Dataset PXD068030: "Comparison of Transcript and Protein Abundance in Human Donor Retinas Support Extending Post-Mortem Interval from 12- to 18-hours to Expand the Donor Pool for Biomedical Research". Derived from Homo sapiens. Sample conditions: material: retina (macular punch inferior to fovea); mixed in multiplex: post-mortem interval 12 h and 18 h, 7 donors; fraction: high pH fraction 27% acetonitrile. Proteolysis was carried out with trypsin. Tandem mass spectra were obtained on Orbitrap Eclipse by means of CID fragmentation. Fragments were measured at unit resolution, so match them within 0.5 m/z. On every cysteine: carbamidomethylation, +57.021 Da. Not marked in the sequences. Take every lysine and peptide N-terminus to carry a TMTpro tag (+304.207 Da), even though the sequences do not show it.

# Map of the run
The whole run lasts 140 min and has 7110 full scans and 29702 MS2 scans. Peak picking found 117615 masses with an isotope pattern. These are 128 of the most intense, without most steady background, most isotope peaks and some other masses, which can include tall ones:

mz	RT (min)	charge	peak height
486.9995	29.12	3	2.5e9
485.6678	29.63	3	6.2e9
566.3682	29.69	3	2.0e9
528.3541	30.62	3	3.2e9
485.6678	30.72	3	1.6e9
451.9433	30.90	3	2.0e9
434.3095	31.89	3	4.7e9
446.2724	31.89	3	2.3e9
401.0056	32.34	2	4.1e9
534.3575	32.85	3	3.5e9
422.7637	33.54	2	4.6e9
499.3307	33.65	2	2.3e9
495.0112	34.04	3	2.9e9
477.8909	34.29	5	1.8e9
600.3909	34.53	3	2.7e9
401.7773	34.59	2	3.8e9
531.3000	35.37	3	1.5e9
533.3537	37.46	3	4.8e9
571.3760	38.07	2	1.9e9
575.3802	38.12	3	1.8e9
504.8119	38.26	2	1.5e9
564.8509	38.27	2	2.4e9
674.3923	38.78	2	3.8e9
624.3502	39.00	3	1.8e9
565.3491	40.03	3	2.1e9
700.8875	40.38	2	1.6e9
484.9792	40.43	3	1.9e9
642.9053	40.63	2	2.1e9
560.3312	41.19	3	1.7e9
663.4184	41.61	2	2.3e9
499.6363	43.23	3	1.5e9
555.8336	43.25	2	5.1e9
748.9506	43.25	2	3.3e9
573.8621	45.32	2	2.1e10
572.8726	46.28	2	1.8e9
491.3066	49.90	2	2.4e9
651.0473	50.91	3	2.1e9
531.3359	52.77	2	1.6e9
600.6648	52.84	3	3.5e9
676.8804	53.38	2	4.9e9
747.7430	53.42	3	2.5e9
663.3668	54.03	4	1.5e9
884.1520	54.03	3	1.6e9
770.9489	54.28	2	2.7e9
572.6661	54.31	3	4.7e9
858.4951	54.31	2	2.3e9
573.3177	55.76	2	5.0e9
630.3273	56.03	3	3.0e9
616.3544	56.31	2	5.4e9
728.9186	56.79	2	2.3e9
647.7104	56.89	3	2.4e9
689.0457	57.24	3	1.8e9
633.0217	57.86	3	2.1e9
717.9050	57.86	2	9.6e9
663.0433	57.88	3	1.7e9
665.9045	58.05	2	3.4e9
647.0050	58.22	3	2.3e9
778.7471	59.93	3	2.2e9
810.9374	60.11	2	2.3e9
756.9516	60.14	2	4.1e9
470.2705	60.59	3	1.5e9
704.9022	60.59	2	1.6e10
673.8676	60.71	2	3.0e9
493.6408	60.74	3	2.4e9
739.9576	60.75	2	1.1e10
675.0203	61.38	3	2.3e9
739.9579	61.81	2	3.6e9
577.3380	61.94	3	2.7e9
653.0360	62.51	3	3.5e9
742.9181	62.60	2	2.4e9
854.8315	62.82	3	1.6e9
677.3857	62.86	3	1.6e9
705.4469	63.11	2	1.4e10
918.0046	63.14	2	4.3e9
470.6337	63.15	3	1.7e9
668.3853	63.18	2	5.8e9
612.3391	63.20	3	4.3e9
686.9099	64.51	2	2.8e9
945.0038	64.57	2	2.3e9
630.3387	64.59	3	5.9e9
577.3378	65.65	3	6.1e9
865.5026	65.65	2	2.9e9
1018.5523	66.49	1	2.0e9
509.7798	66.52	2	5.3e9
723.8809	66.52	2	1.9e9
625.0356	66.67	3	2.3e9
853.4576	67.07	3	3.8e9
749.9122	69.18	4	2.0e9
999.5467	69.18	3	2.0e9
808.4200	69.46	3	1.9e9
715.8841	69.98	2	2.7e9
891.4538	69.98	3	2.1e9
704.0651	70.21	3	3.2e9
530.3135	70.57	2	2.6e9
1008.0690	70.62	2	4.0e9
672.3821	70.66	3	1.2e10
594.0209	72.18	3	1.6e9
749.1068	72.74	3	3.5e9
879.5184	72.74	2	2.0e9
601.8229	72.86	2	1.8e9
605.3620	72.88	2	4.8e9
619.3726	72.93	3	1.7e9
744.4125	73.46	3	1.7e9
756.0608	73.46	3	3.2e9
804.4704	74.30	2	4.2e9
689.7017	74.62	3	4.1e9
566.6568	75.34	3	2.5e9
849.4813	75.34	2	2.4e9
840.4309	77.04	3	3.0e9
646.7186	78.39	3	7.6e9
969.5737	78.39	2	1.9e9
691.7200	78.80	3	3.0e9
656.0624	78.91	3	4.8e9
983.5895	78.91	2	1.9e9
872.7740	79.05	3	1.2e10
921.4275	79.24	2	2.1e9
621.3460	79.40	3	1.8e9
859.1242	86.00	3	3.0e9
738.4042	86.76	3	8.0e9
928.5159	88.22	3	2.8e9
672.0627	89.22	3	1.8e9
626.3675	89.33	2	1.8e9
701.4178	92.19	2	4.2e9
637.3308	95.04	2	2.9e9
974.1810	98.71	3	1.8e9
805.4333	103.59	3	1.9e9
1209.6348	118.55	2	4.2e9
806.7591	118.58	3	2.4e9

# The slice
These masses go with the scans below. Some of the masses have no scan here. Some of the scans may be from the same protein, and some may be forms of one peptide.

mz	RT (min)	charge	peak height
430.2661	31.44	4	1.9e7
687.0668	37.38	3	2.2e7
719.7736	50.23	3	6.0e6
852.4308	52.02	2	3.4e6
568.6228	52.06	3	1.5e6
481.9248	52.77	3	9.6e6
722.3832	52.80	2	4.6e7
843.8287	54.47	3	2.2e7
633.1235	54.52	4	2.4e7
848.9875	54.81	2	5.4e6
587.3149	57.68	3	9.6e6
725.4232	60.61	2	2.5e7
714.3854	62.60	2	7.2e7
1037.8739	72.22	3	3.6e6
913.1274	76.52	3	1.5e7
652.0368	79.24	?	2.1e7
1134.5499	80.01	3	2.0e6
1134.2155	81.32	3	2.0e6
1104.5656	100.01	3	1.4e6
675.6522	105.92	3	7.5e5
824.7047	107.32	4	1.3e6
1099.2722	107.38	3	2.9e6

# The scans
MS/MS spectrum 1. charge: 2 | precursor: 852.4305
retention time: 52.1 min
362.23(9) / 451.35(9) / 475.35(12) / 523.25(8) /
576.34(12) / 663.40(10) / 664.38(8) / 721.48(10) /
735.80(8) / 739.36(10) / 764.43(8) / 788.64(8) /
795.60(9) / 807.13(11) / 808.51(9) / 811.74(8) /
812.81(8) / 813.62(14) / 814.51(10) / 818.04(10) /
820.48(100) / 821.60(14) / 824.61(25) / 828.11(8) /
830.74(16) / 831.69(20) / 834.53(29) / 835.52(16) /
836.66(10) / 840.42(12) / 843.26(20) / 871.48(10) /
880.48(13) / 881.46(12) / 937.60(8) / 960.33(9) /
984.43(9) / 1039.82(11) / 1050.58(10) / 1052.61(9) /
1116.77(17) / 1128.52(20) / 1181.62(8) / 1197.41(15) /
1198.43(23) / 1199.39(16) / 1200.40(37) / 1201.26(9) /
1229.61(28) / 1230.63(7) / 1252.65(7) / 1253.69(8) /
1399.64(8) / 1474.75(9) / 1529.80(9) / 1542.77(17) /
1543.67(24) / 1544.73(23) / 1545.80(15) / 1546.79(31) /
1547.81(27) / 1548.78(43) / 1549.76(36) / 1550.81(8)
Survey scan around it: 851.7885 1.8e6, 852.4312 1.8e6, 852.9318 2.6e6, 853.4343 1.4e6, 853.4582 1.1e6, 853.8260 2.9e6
Proposed peptide: GITGSCGLMANYR
Reliability: 99%
Source protein: Malonyl-CoA decarboxylase, mitochondrial (MLYCD, O95822)
Fragment matches: {"b1": 362.23, "b2": 475.35, "y4": 523.25, "b3": 576.34, "y7": 824.61, "b6": 880.48, "b7": 937.60, "y8": 984.43, "b8": 1050.58, "y10": 1128.52, "b9": 1181.62, "y11": 1229.61, "y11 iso1": 1230.63, "b10": 1252.65, "b12": 1529.80}

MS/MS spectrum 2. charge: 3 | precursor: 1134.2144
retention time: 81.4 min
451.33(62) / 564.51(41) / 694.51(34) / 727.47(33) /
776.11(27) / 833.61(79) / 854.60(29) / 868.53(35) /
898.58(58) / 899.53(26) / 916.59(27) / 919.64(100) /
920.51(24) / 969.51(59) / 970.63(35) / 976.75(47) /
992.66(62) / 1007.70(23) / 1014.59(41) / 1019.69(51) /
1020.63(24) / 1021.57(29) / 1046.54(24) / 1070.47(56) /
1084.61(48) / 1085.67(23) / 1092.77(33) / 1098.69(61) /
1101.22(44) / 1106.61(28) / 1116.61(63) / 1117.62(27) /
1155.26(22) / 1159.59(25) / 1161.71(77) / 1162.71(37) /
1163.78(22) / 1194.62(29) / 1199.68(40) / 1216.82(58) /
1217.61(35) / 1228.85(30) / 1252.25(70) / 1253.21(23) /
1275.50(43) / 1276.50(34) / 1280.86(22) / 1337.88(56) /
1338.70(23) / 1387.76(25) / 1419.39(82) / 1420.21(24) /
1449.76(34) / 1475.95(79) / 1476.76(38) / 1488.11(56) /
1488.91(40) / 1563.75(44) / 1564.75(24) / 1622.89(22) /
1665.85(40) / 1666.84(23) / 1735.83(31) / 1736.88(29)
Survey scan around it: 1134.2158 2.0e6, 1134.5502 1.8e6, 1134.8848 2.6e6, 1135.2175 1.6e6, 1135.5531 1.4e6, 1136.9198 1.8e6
Proposed peptide: VHLSICFPEYDGN[Deamidated]NSYDDAGNYIK
Reliability: 60%
Competing matches: VHLSICFPEYDGNN[Deamidated]SYDDAGNYIK (prob. 35%)
The peaks do not settle the modification site.
Source protein: Guanine nucleotide-binding protein G(t) subunit alpha-2 (GNAT2, P19087)
Fragment matches for the first candidate: {"y1": 451.33, "y2": 564.51, "b9 2+": 694.51, "y3": 727.47, "b10 2+": 776.11, "b11 2+": 833.61, "b5": 854.60, "y13 2+": 868.53, "y5": 898.58, "y5 iso1": 899.53, "b13 2+": 919.64, "y6": 969.51, "y6 iso1": 970.63, "b14 2+": 976.75, "y15 2+": 1007.70, "b6": 1014.59, "y7": 1084.61, "y7 iso1": 1085.67, "b7": 1161.71, "b7 iso1": 1162.71, "y8": 1199.68, "b18 2+": 1216.82, "b19 2+": 1252.25, "b20 2+": 1280.86, "b21 2+": 1337.88, "b9": 1387.76, "b22 2+": 1419.39, "y10": 1449.76, "b23 2+": 1475.95, "y11": 1563.75, "y11 iso1": 1564.75, "b11": 1665.85, "b11 iso1": 1666.84, "y13": 1735.83, "y13 iso1": 1736.88}

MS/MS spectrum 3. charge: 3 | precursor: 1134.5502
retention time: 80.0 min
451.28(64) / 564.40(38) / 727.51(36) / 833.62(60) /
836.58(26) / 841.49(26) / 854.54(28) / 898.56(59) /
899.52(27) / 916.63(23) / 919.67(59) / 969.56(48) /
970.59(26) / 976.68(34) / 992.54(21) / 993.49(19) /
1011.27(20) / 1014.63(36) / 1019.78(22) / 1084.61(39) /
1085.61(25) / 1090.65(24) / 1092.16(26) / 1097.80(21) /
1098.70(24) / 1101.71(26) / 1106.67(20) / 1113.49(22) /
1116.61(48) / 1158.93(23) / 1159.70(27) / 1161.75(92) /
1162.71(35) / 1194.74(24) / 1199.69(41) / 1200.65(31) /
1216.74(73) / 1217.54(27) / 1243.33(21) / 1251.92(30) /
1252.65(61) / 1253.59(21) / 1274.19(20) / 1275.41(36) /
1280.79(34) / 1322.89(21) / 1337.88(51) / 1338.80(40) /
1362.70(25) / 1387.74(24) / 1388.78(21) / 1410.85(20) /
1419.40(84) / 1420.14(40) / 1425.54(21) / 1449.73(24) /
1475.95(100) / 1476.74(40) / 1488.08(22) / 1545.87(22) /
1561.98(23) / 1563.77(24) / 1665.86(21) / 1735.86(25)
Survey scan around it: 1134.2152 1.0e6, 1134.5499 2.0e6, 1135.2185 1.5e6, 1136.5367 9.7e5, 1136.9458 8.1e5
Proposed peptide: VHLSICFPEYDGN[Deamidated]NSYDDAGNYIK selected as M+1
Reliability: 80%
Competing matches: VHLSICFPEYDGNN[Deamidated]SYDDAGNYIK selected as M+1 (prob. 5%)
Source protein: Guanine nucleotide-binding protein G(t) subunit alpha-2 (GNAT2, P19087)
Fragment matches for the first candidate: {"y1": 451.28, "y2": 564.40, "y3": 727.51, "b11 2+": 833.62, "b5-H2O": 836.58, "y4": 841.49, "b5": 854.54, "y5": 898.56, "y5 iso1": 899.52, "b13 2+": 919.67, "y6": 969.56, "y6 iso1": 970.59, "b14 2+": 976.68, "b6": 1014.63, "y7": 1084.61, "y7 iso1": 1085.61, "b16 2+": 1101.71, "b17 2+": 1158.93, "b7": 1161.75, "b7 iso1": 1162.71, "y8": 1199.69, "y8 iso1": 1200.65, "b18 2+": 1216.74, "b19 2+": 1251.92, "y19 2+": 1274.19, "b20 2+": 1280.79, "b21 2+": 1337.88, "y9": 1362.70, "b9": 1387.74, "b9 iso1": 1388.78, "b22 2+": 1419.40, "y10": 1449.73, "b23 2+": 1475.95, "y11-H2O": 1545.87, "y11": 1563.77, "b11": 1665.86, "y13": 1735.86}

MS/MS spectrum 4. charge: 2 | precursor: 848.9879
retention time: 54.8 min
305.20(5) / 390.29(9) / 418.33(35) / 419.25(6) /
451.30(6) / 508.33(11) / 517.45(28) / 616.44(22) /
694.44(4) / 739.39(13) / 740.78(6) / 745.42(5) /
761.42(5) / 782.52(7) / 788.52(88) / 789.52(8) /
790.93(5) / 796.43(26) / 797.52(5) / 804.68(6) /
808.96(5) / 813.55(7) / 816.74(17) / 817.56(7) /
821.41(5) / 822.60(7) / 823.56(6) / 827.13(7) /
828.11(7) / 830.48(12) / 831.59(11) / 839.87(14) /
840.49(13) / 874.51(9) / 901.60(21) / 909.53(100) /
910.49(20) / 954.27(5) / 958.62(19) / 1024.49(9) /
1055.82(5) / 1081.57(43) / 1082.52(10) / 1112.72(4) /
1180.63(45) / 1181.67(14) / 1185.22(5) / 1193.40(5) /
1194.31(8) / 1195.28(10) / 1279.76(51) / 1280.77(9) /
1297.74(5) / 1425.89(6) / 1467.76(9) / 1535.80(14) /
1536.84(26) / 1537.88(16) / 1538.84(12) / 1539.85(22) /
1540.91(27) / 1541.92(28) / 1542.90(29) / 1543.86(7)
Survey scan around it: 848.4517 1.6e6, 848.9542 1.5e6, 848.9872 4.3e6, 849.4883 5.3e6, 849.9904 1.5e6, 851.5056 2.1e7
Proposed peptide: LVVGDLGPGGQQPR
Reliability: 99%
Source protein: BBSome complex member BBS1 (BBS1, Q8NFJ9)
Fragment matches: {"a1": 390.29, "b1": 418.33, "b1 iso1": 419.25, "b2": 517.45, "b3": 616.44, "y7": 739.39, "b5": 788.52, "b5 iso1": 789.52, "y8": 796.43, "y8 iso1": 797.52, "parent-H2O 2+": 839.87, "b6": 901.60, "y9": 909.53, "y9 iso1": 910.49, "b7": 958.62, "y10": 1024.49, "b8": 1055.82, "y11": 1081.57, "y11 iso1": 1082.52, "b9": 1112.72, "y12": 1180.63, "y12 iso1": 1181.67, "y13": 1279.76, "b11": 1297.74, "b12": 1425.89}

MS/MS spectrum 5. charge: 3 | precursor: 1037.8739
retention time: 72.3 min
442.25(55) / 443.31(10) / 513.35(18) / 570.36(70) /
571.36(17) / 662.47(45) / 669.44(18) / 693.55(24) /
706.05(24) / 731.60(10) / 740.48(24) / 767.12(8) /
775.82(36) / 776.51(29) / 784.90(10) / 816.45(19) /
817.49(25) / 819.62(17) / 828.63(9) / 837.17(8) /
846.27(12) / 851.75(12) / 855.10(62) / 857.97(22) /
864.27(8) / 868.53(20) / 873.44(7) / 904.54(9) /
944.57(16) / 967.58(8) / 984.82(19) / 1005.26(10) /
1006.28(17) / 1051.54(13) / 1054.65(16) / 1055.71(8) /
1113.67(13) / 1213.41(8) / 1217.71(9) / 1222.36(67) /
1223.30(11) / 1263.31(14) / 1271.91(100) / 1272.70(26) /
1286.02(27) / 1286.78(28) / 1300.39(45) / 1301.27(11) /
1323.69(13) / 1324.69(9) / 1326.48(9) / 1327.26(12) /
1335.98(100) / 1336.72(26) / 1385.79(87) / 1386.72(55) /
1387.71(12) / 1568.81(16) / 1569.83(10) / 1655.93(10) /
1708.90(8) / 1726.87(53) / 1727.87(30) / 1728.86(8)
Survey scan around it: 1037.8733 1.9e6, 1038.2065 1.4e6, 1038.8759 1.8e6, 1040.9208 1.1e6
Proposed peptide: ALGEAASFSNASSASAPAYSVQAVGAPGLR
Reliability: 99%
Source protein: Vacuolar fusion protein MON1 homolog B (MON1B, Q7L1V2)
Fragment matches: {"y4": 442.25, "y4 iso1": 443.31, "y5": 513.35, "y6": 570.36, "y6 iso1": 571.36, "b11 2+": 662.47, "y7": 669.44, "y14 2+": 693.55, "b12 2+": 706.05, "y8": 740.48, "b6": 817.49, "b15-H2O 2+": 819.62, "b15 2+": 828.63, "y18 2+": 851.75, "b16-H2O 2+": 855.10, "b16 2+": 864.27, "y9": 868.53, "b7": 904.54, "y10": 967.58, "b8": 1051.54, "y11": 1054.65, "y11 iso1": 1055.71, "b21-H2O 2+": 1113.67, "y12": 1217.71, "b23 2+": 1222.36, "b24 2+": 1271.91, "b25 2+": 1300.39, "b11": 1323.69, "b11 iso1": 1324.69, "b26 2+": 1335.98, "y14": 1385.79, "y14 iso1": 1386.72, "b14": 1568.81, "b14 iso1": 1569.83, "b15": 1655.93, "b16-H2O": 1708.90, "b16": 1726.87, "b16 iso1": 1727.87}

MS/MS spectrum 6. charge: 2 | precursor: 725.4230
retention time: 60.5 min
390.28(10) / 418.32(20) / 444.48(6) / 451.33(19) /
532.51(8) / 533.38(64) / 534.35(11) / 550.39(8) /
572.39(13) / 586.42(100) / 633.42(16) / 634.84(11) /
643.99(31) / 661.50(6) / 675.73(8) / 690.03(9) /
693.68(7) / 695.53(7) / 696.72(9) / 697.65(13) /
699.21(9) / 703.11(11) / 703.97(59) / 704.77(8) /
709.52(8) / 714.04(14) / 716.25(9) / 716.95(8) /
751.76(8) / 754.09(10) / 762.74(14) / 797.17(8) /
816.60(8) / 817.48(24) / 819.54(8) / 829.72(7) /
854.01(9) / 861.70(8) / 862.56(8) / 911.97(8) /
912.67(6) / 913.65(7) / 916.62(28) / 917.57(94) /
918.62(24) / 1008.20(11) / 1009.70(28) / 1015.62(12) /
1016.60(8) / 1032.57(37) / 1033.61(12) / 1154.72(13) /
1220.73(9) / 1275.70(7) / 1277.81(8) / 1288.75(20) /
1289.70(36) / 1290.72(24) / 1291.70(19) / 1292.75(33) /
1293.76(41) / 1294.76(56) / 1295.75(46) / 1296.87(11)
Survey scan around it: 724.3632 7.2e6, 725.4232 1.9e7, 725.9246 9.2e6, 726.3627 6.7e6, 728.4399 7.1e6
Proposed peptide: IDGNLVVRPY
Reliability: 99%
Source protein: NADH-cytochrome b5 reductase 3 (CYB5R3, P00387)
Fragment matches: {"a1": 390.28, "b1": 418.32, "b2": 533.38, "y4": 534.35, "b3-H2O": 572.39, "b8 2+": 586.42, "y5": 633.42, "b5": 817.48, "b6": 916.62, "y8": 917.57, "y8 iso1": 918.62, "b7": 1015.62, "b7 iso1": 1016.60, "y9": 1032.57, "y9 iso1": 1033.61, "b8-NH3": 1154.72}

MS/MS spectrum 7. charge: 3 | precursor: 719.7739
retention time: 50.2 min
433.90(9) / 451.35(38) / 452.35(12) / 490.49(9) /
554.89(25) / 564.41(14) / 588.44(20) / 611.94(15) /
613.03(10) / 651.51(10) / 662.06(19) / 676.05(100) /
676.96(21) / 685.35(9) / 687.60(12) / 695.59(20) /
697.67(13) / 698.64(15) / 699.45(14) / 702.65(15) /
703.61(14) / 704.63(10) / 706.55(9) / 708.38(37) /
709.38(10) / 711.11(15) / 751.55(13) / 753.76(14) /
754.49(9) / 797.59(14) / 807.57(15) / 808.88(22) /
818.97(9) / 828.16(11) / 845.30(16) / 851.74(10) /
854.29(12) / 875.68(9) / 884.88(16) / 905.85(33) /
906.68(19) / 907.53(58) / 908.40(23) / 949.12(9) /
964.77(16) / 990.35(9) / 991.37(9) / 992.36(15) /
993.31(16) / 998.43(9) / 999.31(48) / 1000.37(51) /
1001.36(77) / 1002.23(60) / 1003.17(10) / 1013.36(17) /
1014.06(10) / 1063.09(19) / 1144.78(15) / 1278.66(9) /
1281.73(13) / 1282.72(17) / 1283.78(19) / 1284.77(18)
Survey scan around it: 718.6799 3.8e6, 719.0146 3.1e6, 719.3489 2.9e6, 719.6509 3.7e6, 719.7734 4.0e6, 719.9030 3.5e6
Proposed peptide: KELENQVGSLK
Reliability: 99%
Source protein: Sarcolemmal membrane-associated protein (SLMAP, Q14BN4)
Fragment matches: {"b2 2+": 433.90, "y1": 451.35, "y1 iso1": 452.35, "b3 2+": 490.49, "b4 2+": 554.89, "y2": 564.41, "b5 2+": 611.94, "y3": 651.51, "b6 2+": 676.05, "y4": 708.38, "y4 iso1": 709.38, "y10 2+": 711.11, "b9 2+": 797.59, "y5": 807.57, "b10 2+": 854.29}

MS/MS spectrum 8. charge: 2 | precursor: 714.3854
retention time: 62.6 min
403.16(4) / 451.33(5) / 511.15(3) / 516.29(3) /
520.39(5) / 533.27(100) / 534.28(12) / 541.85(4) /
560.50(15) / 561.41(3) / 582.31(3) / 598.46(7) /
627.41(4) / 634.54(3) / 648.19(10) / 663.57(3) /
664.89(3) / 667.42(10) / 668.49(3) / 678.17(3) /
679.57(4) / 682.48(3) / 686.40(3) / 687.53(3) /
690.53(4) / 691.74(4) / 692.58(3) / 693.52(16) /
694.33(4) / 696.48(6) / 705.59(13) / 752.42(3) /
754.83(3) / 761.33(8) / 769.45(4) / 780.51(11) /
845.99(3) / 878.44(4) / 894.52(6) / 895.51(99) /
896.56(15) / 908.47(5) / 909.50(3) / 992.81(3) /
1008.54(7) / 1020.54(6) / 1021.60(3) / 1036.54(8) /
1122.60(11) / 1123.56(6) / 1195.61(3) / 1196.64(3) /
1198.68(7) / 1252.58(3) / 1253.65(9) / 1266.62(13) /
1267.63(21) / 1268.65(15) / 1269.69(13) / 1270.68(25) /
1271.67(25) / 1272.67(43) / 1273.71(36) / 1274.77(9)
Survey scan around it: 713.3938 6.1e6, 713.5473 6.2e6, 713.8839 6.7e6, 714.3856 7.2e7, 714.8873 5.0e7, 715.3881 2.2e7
Proposed peptide: SQFLDLNMR
Reliability: 99%
Source protein: Guanine nucleotide-binding protein G(t) subunit alpha-2 (GNAT2, P19087)
Fragment matches: {"y3-NH3": 403.16, "y4-NH3": 516.29, "b2": 520.39, "y4": 533.27, "y4 iso1": 534.28, "y5": 648.19, "b3": 667.42, "b3 iso1": 668.49, "parent-H2O 2+": 705.59, "a4": 752.42, "y6": 761.33, "b4": 780.51, "b5-NH3": 878.44, "b5": 895.51, "b5 iso1": 896.56, "y7": 908.47, "y7 iso1": 909.50, "b6": 1008.54, "y8": 1036.54, "b7": 1122.60, "b7 iso1": 1123.56, "b8": 1253.65}

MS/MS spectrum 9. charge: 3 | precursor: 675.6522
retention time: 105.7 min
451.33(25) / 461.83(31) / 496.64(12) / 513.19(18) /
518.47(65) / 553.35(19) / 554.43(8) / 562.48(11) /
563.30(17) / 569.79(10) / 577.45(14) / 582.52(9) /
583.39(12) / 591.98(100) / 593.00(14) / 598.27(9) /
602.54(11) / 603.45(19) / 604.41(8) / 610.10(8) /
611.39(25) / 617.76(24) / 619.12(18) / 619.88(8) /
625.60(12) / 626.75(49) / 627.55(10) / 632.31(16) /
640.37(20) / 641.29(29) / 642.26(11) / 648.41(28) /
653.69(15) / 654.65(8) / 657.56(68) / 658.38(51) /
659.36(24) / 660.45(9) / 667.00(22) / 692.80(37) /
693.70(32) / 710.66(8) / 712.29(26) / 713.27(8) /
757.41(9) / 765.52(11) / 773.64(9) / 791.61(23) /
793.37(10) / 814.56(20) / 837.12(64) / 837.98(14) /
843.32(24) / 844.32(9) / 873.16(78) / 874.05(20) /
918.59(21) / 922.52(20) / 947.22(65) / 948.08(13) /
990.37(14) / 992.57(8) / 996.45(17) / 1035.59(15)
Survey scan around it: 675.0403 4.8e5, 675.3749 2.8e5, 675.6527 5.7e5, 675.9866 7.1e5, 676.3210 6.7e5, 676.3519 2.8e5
Proposed peptide: DYPLELFMAQCYGN
Reliability: 90%
Source protein: 2-oxoisovalerate dehydrogenase subunit alpha, mitochondrial (BCKDHA, P12694)
Fragment matches: {"y4": 513.19, "b2": 583.39, "b7 2+": 591.98, "y5": 641.29, "y5 iso1": 642.26, "b8 2+": 657.56, "b9 2+": 692.80, "y6": 712.29, "y6 iso1": 713.27, "b4": 793.37, "b11 2+": 837.12, "y7": 843.32, "y7 iso1": 844.32, "b12 2+": 918.59, "b5": 922.52, "b13 2+": 947.22, "y8": 990.37, "b6": 1035.59}

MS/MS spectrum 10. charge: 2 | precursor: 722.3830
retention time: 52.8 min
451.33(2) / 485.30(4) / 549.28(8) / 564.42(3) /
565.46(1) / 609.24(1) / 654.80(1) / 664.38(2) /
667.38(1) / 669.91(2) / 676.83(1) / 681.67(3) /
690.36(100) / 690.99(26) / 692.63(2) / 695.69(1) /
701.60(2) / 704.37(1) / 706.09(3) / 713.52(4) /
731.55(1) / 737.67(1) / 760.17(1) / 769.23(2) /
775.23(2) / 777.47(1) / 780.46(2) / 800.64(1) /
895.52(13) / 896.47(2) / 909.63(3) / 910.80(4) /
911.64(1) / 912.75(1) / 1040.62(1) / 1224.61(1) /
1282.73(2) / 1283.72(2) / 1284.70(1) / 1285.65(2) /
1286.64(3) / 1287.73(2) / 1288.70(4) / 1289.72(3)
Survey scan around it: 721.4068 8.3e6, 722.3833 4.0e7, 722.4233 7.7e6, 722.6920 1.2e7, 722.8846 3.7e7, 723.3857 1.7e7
Relative to scan 8, the neutral mass is about 16.00 Da heavier. Recurring here: that scan's b4 and b5. Shifted by that mass: scan 8's y4 to 549.28, y5 to 664.38.
Proposed peptide: SQFLDLNM[Oxidation]R
Reliability: 90%
Source protein: Guanine nucleotide-binding protein G(t) subunit alpha-2 (GNAT2, P19087)
Fragment matches: {"y4": 549.28, "y5": 664.38, "parent-H2O 2+": 713.52, "b4": 780.46, "b5": 895.52, "b5 iso1": 896.47}

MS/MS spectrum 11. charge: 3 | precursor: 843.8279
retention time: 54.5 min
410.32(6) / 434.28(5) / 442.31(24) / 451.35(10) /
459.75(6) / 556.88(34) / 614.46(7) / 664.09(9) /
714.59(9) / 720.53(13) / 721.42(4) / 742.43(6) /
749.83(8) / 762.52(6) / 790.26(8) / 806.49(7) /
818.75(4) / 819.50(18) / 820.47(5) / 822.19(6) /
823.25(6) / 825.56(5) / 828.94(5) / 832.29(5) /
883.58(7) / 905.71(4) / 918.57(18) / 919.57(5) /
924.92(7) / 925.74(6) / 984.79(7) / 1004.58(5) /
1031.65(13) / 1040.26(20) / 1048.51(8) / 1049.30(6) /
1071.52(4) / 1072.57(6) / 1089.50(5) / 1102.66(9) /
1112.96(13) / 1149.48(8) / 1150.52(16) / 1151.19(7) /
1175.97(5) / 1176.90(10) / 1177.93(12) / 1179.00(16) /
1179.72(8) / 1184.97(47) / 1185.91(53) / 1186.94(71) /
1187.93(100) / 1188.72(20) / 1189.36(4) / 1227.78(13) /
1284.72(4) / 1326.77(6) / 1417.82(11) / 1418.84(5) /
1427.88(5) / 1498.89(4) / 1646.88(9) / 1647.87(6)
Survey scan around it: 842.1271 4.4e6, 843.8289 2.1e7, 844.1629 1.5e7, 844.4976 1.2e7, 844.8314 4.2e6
Proposed peptide: EQSAVVLATVDNDKK
Reliability: 99%
Source protein: Regucalcin (RGN, Q15493)
Fragment matches: {"b1": 434.28, "y2 2+": 442.31, "y1": 451.35, "y4 2+": 556.88, "y5 2+": 614.46, "y6 2+": 664.09, "y7 2+": 714.59, "b4": 720.53, "b4 iso1": 721.42, "y9 2+": 806.49, "b5": 819.50, "b5 iso1": 820.47, "y2": 883.58, "y11 2+": 905.71, "b6": 918.57, "b6 iso1": 919.57, "y13 2+": 984.79, "b7": 1031.65, "b14 2+": 1040.26, "b8": 1102.66, "y5": 1227.78, "y6": 1326.77, "b11": 1417.82, "b11 iso1": 1418.84, "y7": 1427.88, "y8": 1498.89, "b13": 1646.88, "b13 iso1": 1647.87}

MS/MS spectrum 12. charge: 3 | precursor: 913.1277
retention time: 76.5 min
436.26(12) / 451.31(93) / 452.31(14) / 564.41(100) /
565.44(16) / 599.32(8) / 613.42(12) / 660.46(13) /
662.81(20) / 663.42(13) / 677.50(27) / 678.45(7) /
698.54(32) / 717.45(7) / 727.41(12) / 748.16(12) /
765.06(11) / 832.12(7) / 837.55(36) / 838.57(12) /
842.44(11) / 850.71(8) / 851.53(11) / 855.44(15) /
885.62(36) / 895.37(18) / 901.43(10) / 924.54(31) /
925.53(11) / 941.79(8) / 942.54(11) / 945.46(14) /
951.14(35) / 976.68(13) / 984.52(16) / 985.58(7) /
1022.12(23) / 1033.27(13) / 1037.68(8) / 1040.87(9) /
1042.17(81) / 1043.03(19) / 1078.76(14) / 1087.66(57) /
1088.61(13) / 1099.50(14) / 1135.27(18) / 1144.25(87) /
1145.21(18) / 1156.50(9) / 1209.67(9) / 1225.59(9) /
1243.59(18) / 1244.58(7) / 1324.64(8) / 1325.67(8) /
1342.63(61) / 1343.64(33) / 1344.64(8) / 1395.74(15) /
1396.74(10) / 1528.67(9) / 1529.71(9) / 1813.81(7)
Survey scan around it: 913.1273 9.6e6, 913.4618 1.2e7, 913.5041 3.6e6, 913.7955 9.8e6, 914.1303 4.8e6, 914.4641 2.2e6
Proposed peptide: MYGAQEDGSVGEGDLSCILK
Reliability: 99%
Source protein: Lysophosphatidylcholine acyltransferase 1 (LPCAT1, Q8NF37)
Fragment matches: {"b1": 436.26, "y1": 451.31, "y1 iso1": 452.31, "y2": 564.41, "y2 iso1": 565.44, "b2": 599.32, "y3-NH3": 660.46, "b10-H2O 2+": 662.81, "y3": 677.50, "y3 iso1": 678.45, "y10 2+": 698.54, "b4": 727.41, "y11 2+": 748.16, "b12 2+": 765.06, "y4": 837.55, "y4 iso1": 838.57, "b5": 855.44, "y5": 924.54, "y5 iso1": 925.53, "b16 2+": 951.14, "b6": 984.52, "b6 iso1": 985.58, "b17-H2O 2+": 1022.12, "y6": 1037.68, "b18 2+": 1087.66, "b7": 1099.50, "b19-H2O 2+": 1135.27, "b19 2+": 1144.25, "b8": 1156.50, "y8": 1209.67, "b9-H2O": 1225.59, "b9": 1243.59, "b9 iso1": 1244.58, "b10-H2O": 1324.64, "b10-H2O iso1": 1325.67, "b10": 1342.63, "b10 iso1": 1343.64, "y10": 1395.74, "y10 iso1": 1396.74, "b12": 1528.67, "b12 iso1": 1529.71, "b15": 1813.81}

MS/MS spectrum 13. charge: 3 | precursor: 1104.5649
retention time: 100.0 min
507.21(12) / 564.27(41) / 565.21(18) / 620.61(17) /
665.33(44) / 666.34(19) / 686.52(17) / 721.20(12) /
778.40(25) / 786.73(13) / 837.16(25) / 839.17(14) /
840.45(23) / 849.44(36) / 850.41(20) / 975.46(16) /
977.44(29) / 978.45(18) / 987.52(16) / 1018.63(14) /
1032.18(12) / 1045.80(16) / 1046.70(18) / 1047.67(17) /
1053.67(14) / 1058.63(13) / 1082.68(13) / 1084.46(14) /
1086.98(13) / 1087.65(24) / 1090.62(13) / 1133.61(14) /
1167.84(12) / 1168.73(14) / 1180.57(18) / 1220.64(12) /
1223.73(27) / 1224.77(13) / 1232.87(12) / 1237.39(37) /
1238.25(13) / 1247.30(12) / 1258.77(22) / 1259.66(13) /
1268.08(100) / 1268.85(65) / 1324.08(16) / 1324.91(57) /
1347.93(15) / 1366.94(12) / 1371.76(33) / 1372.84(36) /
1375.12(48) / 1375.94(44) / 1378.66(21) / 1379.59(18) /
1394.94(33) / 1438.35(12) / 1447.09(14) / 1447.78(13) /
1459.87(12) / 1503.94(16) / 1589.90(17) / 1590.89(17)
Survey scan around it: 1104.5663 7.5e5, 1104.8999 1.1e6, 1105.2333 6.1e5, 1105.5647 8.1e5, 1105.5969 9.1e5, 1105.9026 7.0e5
Proposed peptide: SPALQEQSLLSMSSTDLELQALTGSMGGR
Reliability: 90%
Source protein: Junctional cadherin 5-associated protein (JCAD, Q9P266)
Fragment matches: {"y5": 507.21, "y6": 564.27, "y6 iso1": 565.21, "y7": 665.33, "y7 iso1": 666.34, "y8": 778.40, "y9": 849.44, "y9 iso1": 850.41, "y10": 977.44, "y10 iso1": 978.45, "y20-H2O 2+": 1018.63, "b7": 1058.63, "y11": 1090.62, "y24-H2O 2+": 1247.30, "b9 or b21-H2O 2+": 1258.77, "b21 2+": 1268.08, "b10": 1371.76, "b23 2+": 1375.12, "b25 2+": 1447.09, "y14": 1447.78, "b12": 1589.90, "b12 iso1": 1590.89}

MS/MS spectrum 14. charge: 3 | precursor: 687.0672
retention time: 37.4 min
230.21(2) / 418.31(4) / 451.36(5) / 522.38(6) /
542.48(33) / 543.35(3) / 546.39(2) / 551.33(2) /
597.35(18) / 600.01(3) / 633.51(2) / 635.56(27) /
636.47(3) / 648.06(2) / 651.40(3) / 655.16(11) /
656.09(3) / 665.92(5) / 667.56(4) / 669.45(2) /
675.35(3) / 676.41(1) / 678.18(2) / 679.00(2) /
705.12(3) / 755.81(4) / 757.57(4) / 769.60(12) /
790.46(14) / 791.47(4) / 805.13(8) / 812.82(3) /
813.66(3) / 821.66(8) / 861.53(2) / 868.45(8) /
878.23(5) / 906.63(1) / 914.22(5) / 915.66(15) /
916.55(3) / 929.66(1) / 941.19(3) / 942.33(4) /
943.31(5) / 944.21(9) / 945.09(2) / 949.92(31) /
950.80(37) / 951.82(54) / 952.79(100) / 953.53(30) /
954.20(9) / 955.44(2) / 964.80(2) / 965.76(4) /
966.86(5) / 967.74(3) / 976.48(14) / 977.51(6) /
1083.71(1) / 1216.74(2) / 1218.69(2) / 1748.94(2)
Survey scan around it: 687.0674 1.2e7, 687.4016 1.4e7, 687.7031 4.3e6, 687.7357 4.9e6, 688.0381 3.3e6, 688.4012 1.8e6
Proposed peptide: LQEDADKEAK
Reliability: 99%
Source protein: Guanine nucleotide-binding protein G(t) subunit alpha-2 (GNAT2, P19087)
Fragment matches: {"b1": 418.31, "y1": 451.36, "y2": 522.38, "y4 2+": 542.48, "b2": 546.39, "y5 2+": 600.01, "y3-H2O": 633.51, "y6 2+": 635.56, "y3": 651.40, "b3": 675.35, "b3 iso1": 676.41, "b7 2+": 705.12, "y8 2+": 757.57, "b8 2+": 769.60, "b4": 790.46, "b4 iso1": 791.47, "b9 2+": 805.13, "y9 2+": 821.66, "b5": 861.53, "b6": 976.48, "b6 iso1": 977.51, "y4": 1083.71}

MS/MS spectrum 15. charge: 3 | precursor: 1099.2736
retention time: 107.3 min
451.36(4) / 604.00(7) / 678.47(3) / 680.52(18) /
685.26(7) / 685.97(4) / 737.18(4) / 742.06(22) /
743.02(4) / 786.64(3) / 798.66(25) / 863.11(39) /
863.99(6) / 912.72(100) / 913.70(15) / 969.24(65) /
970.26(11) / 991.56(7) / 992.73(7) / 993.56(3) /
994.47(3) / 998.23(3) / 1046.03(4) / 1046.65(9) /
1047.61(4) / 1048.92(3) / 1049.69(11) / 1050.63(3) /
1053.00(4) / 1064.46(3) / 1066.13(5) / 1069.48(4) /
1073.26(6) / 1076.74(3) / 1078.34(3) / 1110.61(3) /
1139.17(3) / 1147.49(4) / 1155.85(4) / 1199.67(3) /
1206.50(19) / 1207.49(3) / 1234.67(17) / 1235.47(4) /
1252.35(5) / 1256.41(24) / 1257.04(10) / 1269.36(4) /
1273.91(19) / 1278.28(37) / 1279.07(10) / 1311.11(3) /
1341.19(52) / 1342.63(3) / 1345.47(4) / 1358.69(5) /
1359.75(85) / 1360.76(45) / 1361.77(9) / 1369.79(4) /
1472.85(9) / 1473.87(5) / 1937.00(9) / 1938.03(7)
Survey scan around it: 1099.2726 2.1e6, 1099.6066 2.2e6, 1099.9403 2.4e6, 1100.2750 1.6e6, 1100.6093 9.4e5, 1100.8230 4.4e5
Proposed peptide: DFPDVISGAYIIEVIPDTPAEAGGLK
Reliability: 90%
Source protein: Serine protease HTRA1 (HTRA1, Q92743)
Fragment matches: {"y1": 451.36, "y4": 678.47, "y11 2+": 680.52, "b11 2+": 742.06, "y13 2+": 786.64, "b12 2+": 798.66, "b13 2+": 863.11, "b14 2+": 912.72, "b15 2+": 969.24, "b6": 991.56, "y8": 1046.65, "y8 iso1": 1047.61, "b17-H2O 2+": 1066.13, "b9": 1206.50, "b9 iso1": 1207.49, "b21 2+": 1273.91, "y11-NH3": 1342.63, "y11": 1359.75, "y11 iso1": 1360.76, "b10": 1369.79, "y12": 1472.85, "y12 iso1": 1473.87, "b15": 1937.00, "b15 iso1": 1938.03}

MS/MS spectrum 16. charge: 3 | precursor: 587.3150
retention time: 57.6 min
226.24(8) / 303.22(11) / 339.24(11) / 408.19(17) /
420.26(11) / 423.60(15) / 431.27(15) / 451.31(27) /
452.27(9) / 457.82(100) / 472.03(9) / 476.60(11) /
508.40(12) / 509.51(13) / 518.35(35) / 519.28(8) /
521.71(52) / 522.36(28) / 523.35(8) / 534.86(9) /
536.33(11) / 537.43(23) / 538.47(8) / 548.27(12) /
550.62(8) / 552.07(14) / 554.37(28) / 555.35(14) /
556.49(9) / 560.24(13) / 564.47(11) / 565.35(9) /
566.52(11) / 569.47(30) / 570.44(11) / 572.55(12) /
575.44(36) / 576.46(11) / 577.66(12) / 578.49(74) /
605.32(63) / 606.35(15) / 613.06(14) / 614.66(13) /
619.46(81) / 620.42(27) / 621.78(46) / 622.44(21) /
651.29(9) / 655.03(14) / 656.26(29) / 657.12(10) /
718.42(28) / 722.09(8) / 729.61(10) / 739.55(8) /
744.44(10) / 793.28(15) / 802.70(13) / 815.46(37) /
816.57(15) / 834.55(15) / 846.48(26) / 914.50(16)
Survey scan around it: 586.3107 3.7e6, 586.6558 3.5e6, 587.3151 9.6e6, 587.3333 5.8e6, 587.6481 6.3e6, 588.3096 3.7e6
Proposed peptide: YFEAVQLSSQQR
Reliability: 99%
Source protein: E3 ubiquitin-protein ligase UBR1 (UBR1, Q8IWV7)
Fragment matches: {"y2": 303.22, "y3": 431.27, "b5 2+": 457.82, "y4": 518.35, "y4 iso1": 519.28, "b6 2+": 521.71, "b7-H2O 2+": 569.47, "b7 2+": 578.49, "y5": 605.32, "y5 iso1": 606.35, "b8 2+": 621.78, "y6": 718.42, "b10 2+": 729.61, "b3": 744.44, "b4": 815.46, "b4 iso1": 816.57, "y7": 846.48, "b5": 914.50}

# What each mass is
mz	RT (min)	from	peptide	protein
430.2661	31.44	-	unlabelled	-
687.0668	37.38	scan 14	LQEDADKEAK	GNAT2
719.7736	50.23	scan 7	KELENQVGSLK	SLMAP
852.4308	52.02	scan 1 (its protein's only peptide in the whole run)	GITGSCGLMANYR	MLYCD (rests on one peptide)
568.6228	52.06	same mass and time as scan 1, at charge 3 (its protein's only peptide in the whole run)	GITGSCGLMANYR	MLYCD (rests on one peptide)
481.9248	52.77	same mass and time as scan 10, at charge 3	SQFLDLNM[Oxidation]R	GNAT2
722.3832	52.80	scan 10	SQFLDLNM[Oxidation]R	GNAT2
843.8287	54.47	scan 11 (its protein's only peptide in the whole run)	EQSAVVLATVDNDKK	RGN (rests on one peptide)
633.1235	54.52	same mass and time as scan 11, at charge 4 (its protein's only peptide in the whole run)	EQSAVVLATVDNDKK	RGN (rests on one peptide)
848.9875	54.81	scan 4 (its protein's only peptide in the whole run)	LVVGDLGPGGQQPR	BBS1 (rests on one peptide)
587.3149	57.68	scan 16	YFEAVQLSSQQR	UBR1
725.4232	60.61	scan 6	IDGNLVVRPY	CYB5R3
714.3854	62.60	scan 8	SQFLDLNMR	GNAT2
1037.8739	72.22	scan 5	ALGEAASFSNASSASAPAYSVQAVGAPGLR	MON1B
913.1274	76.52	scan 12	MYGAQEDGSVGEGDLSCILK	LPCAT1
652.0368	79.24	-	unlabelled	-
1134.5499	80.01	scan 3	VHLSICFPEYDGN[Deamidated]NSYDDAGNYIK selected as M+1 (uncertain)	GNAT2
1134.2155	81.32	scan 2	VHLSICFPEYDGN[Deamidated]NSYDDAGNYIK (site uncertain)	GNAT2
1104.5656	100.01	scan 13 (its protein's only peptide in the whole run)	SPALQEQSLLSMSSTDLELQALTGSMGGR	JCAD (rests on one peptide)
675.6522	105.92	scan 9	DYPLELFMAQCYGN	BCKDHA
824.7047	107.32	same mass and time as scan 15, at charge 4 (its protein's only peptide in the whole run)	DFPDVISGAYIIEVIPDTPAEAGGLK	HTRA1 (rests on one peptide)
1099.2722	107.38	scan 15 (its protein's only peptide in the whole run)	DFPDVISGAYIIEVIPDTPAEAGGLK	HTRA1 (rests on one peptide)

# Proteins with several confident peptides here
- Scans 2, 3, 8, 10 and 14: 3 peptides of Guanine nucleotide-binding protein G(t) subunit alpha-2 (GNAT2, P19087). These scans cover residues 23-32 and 281-313 of its 354 residues.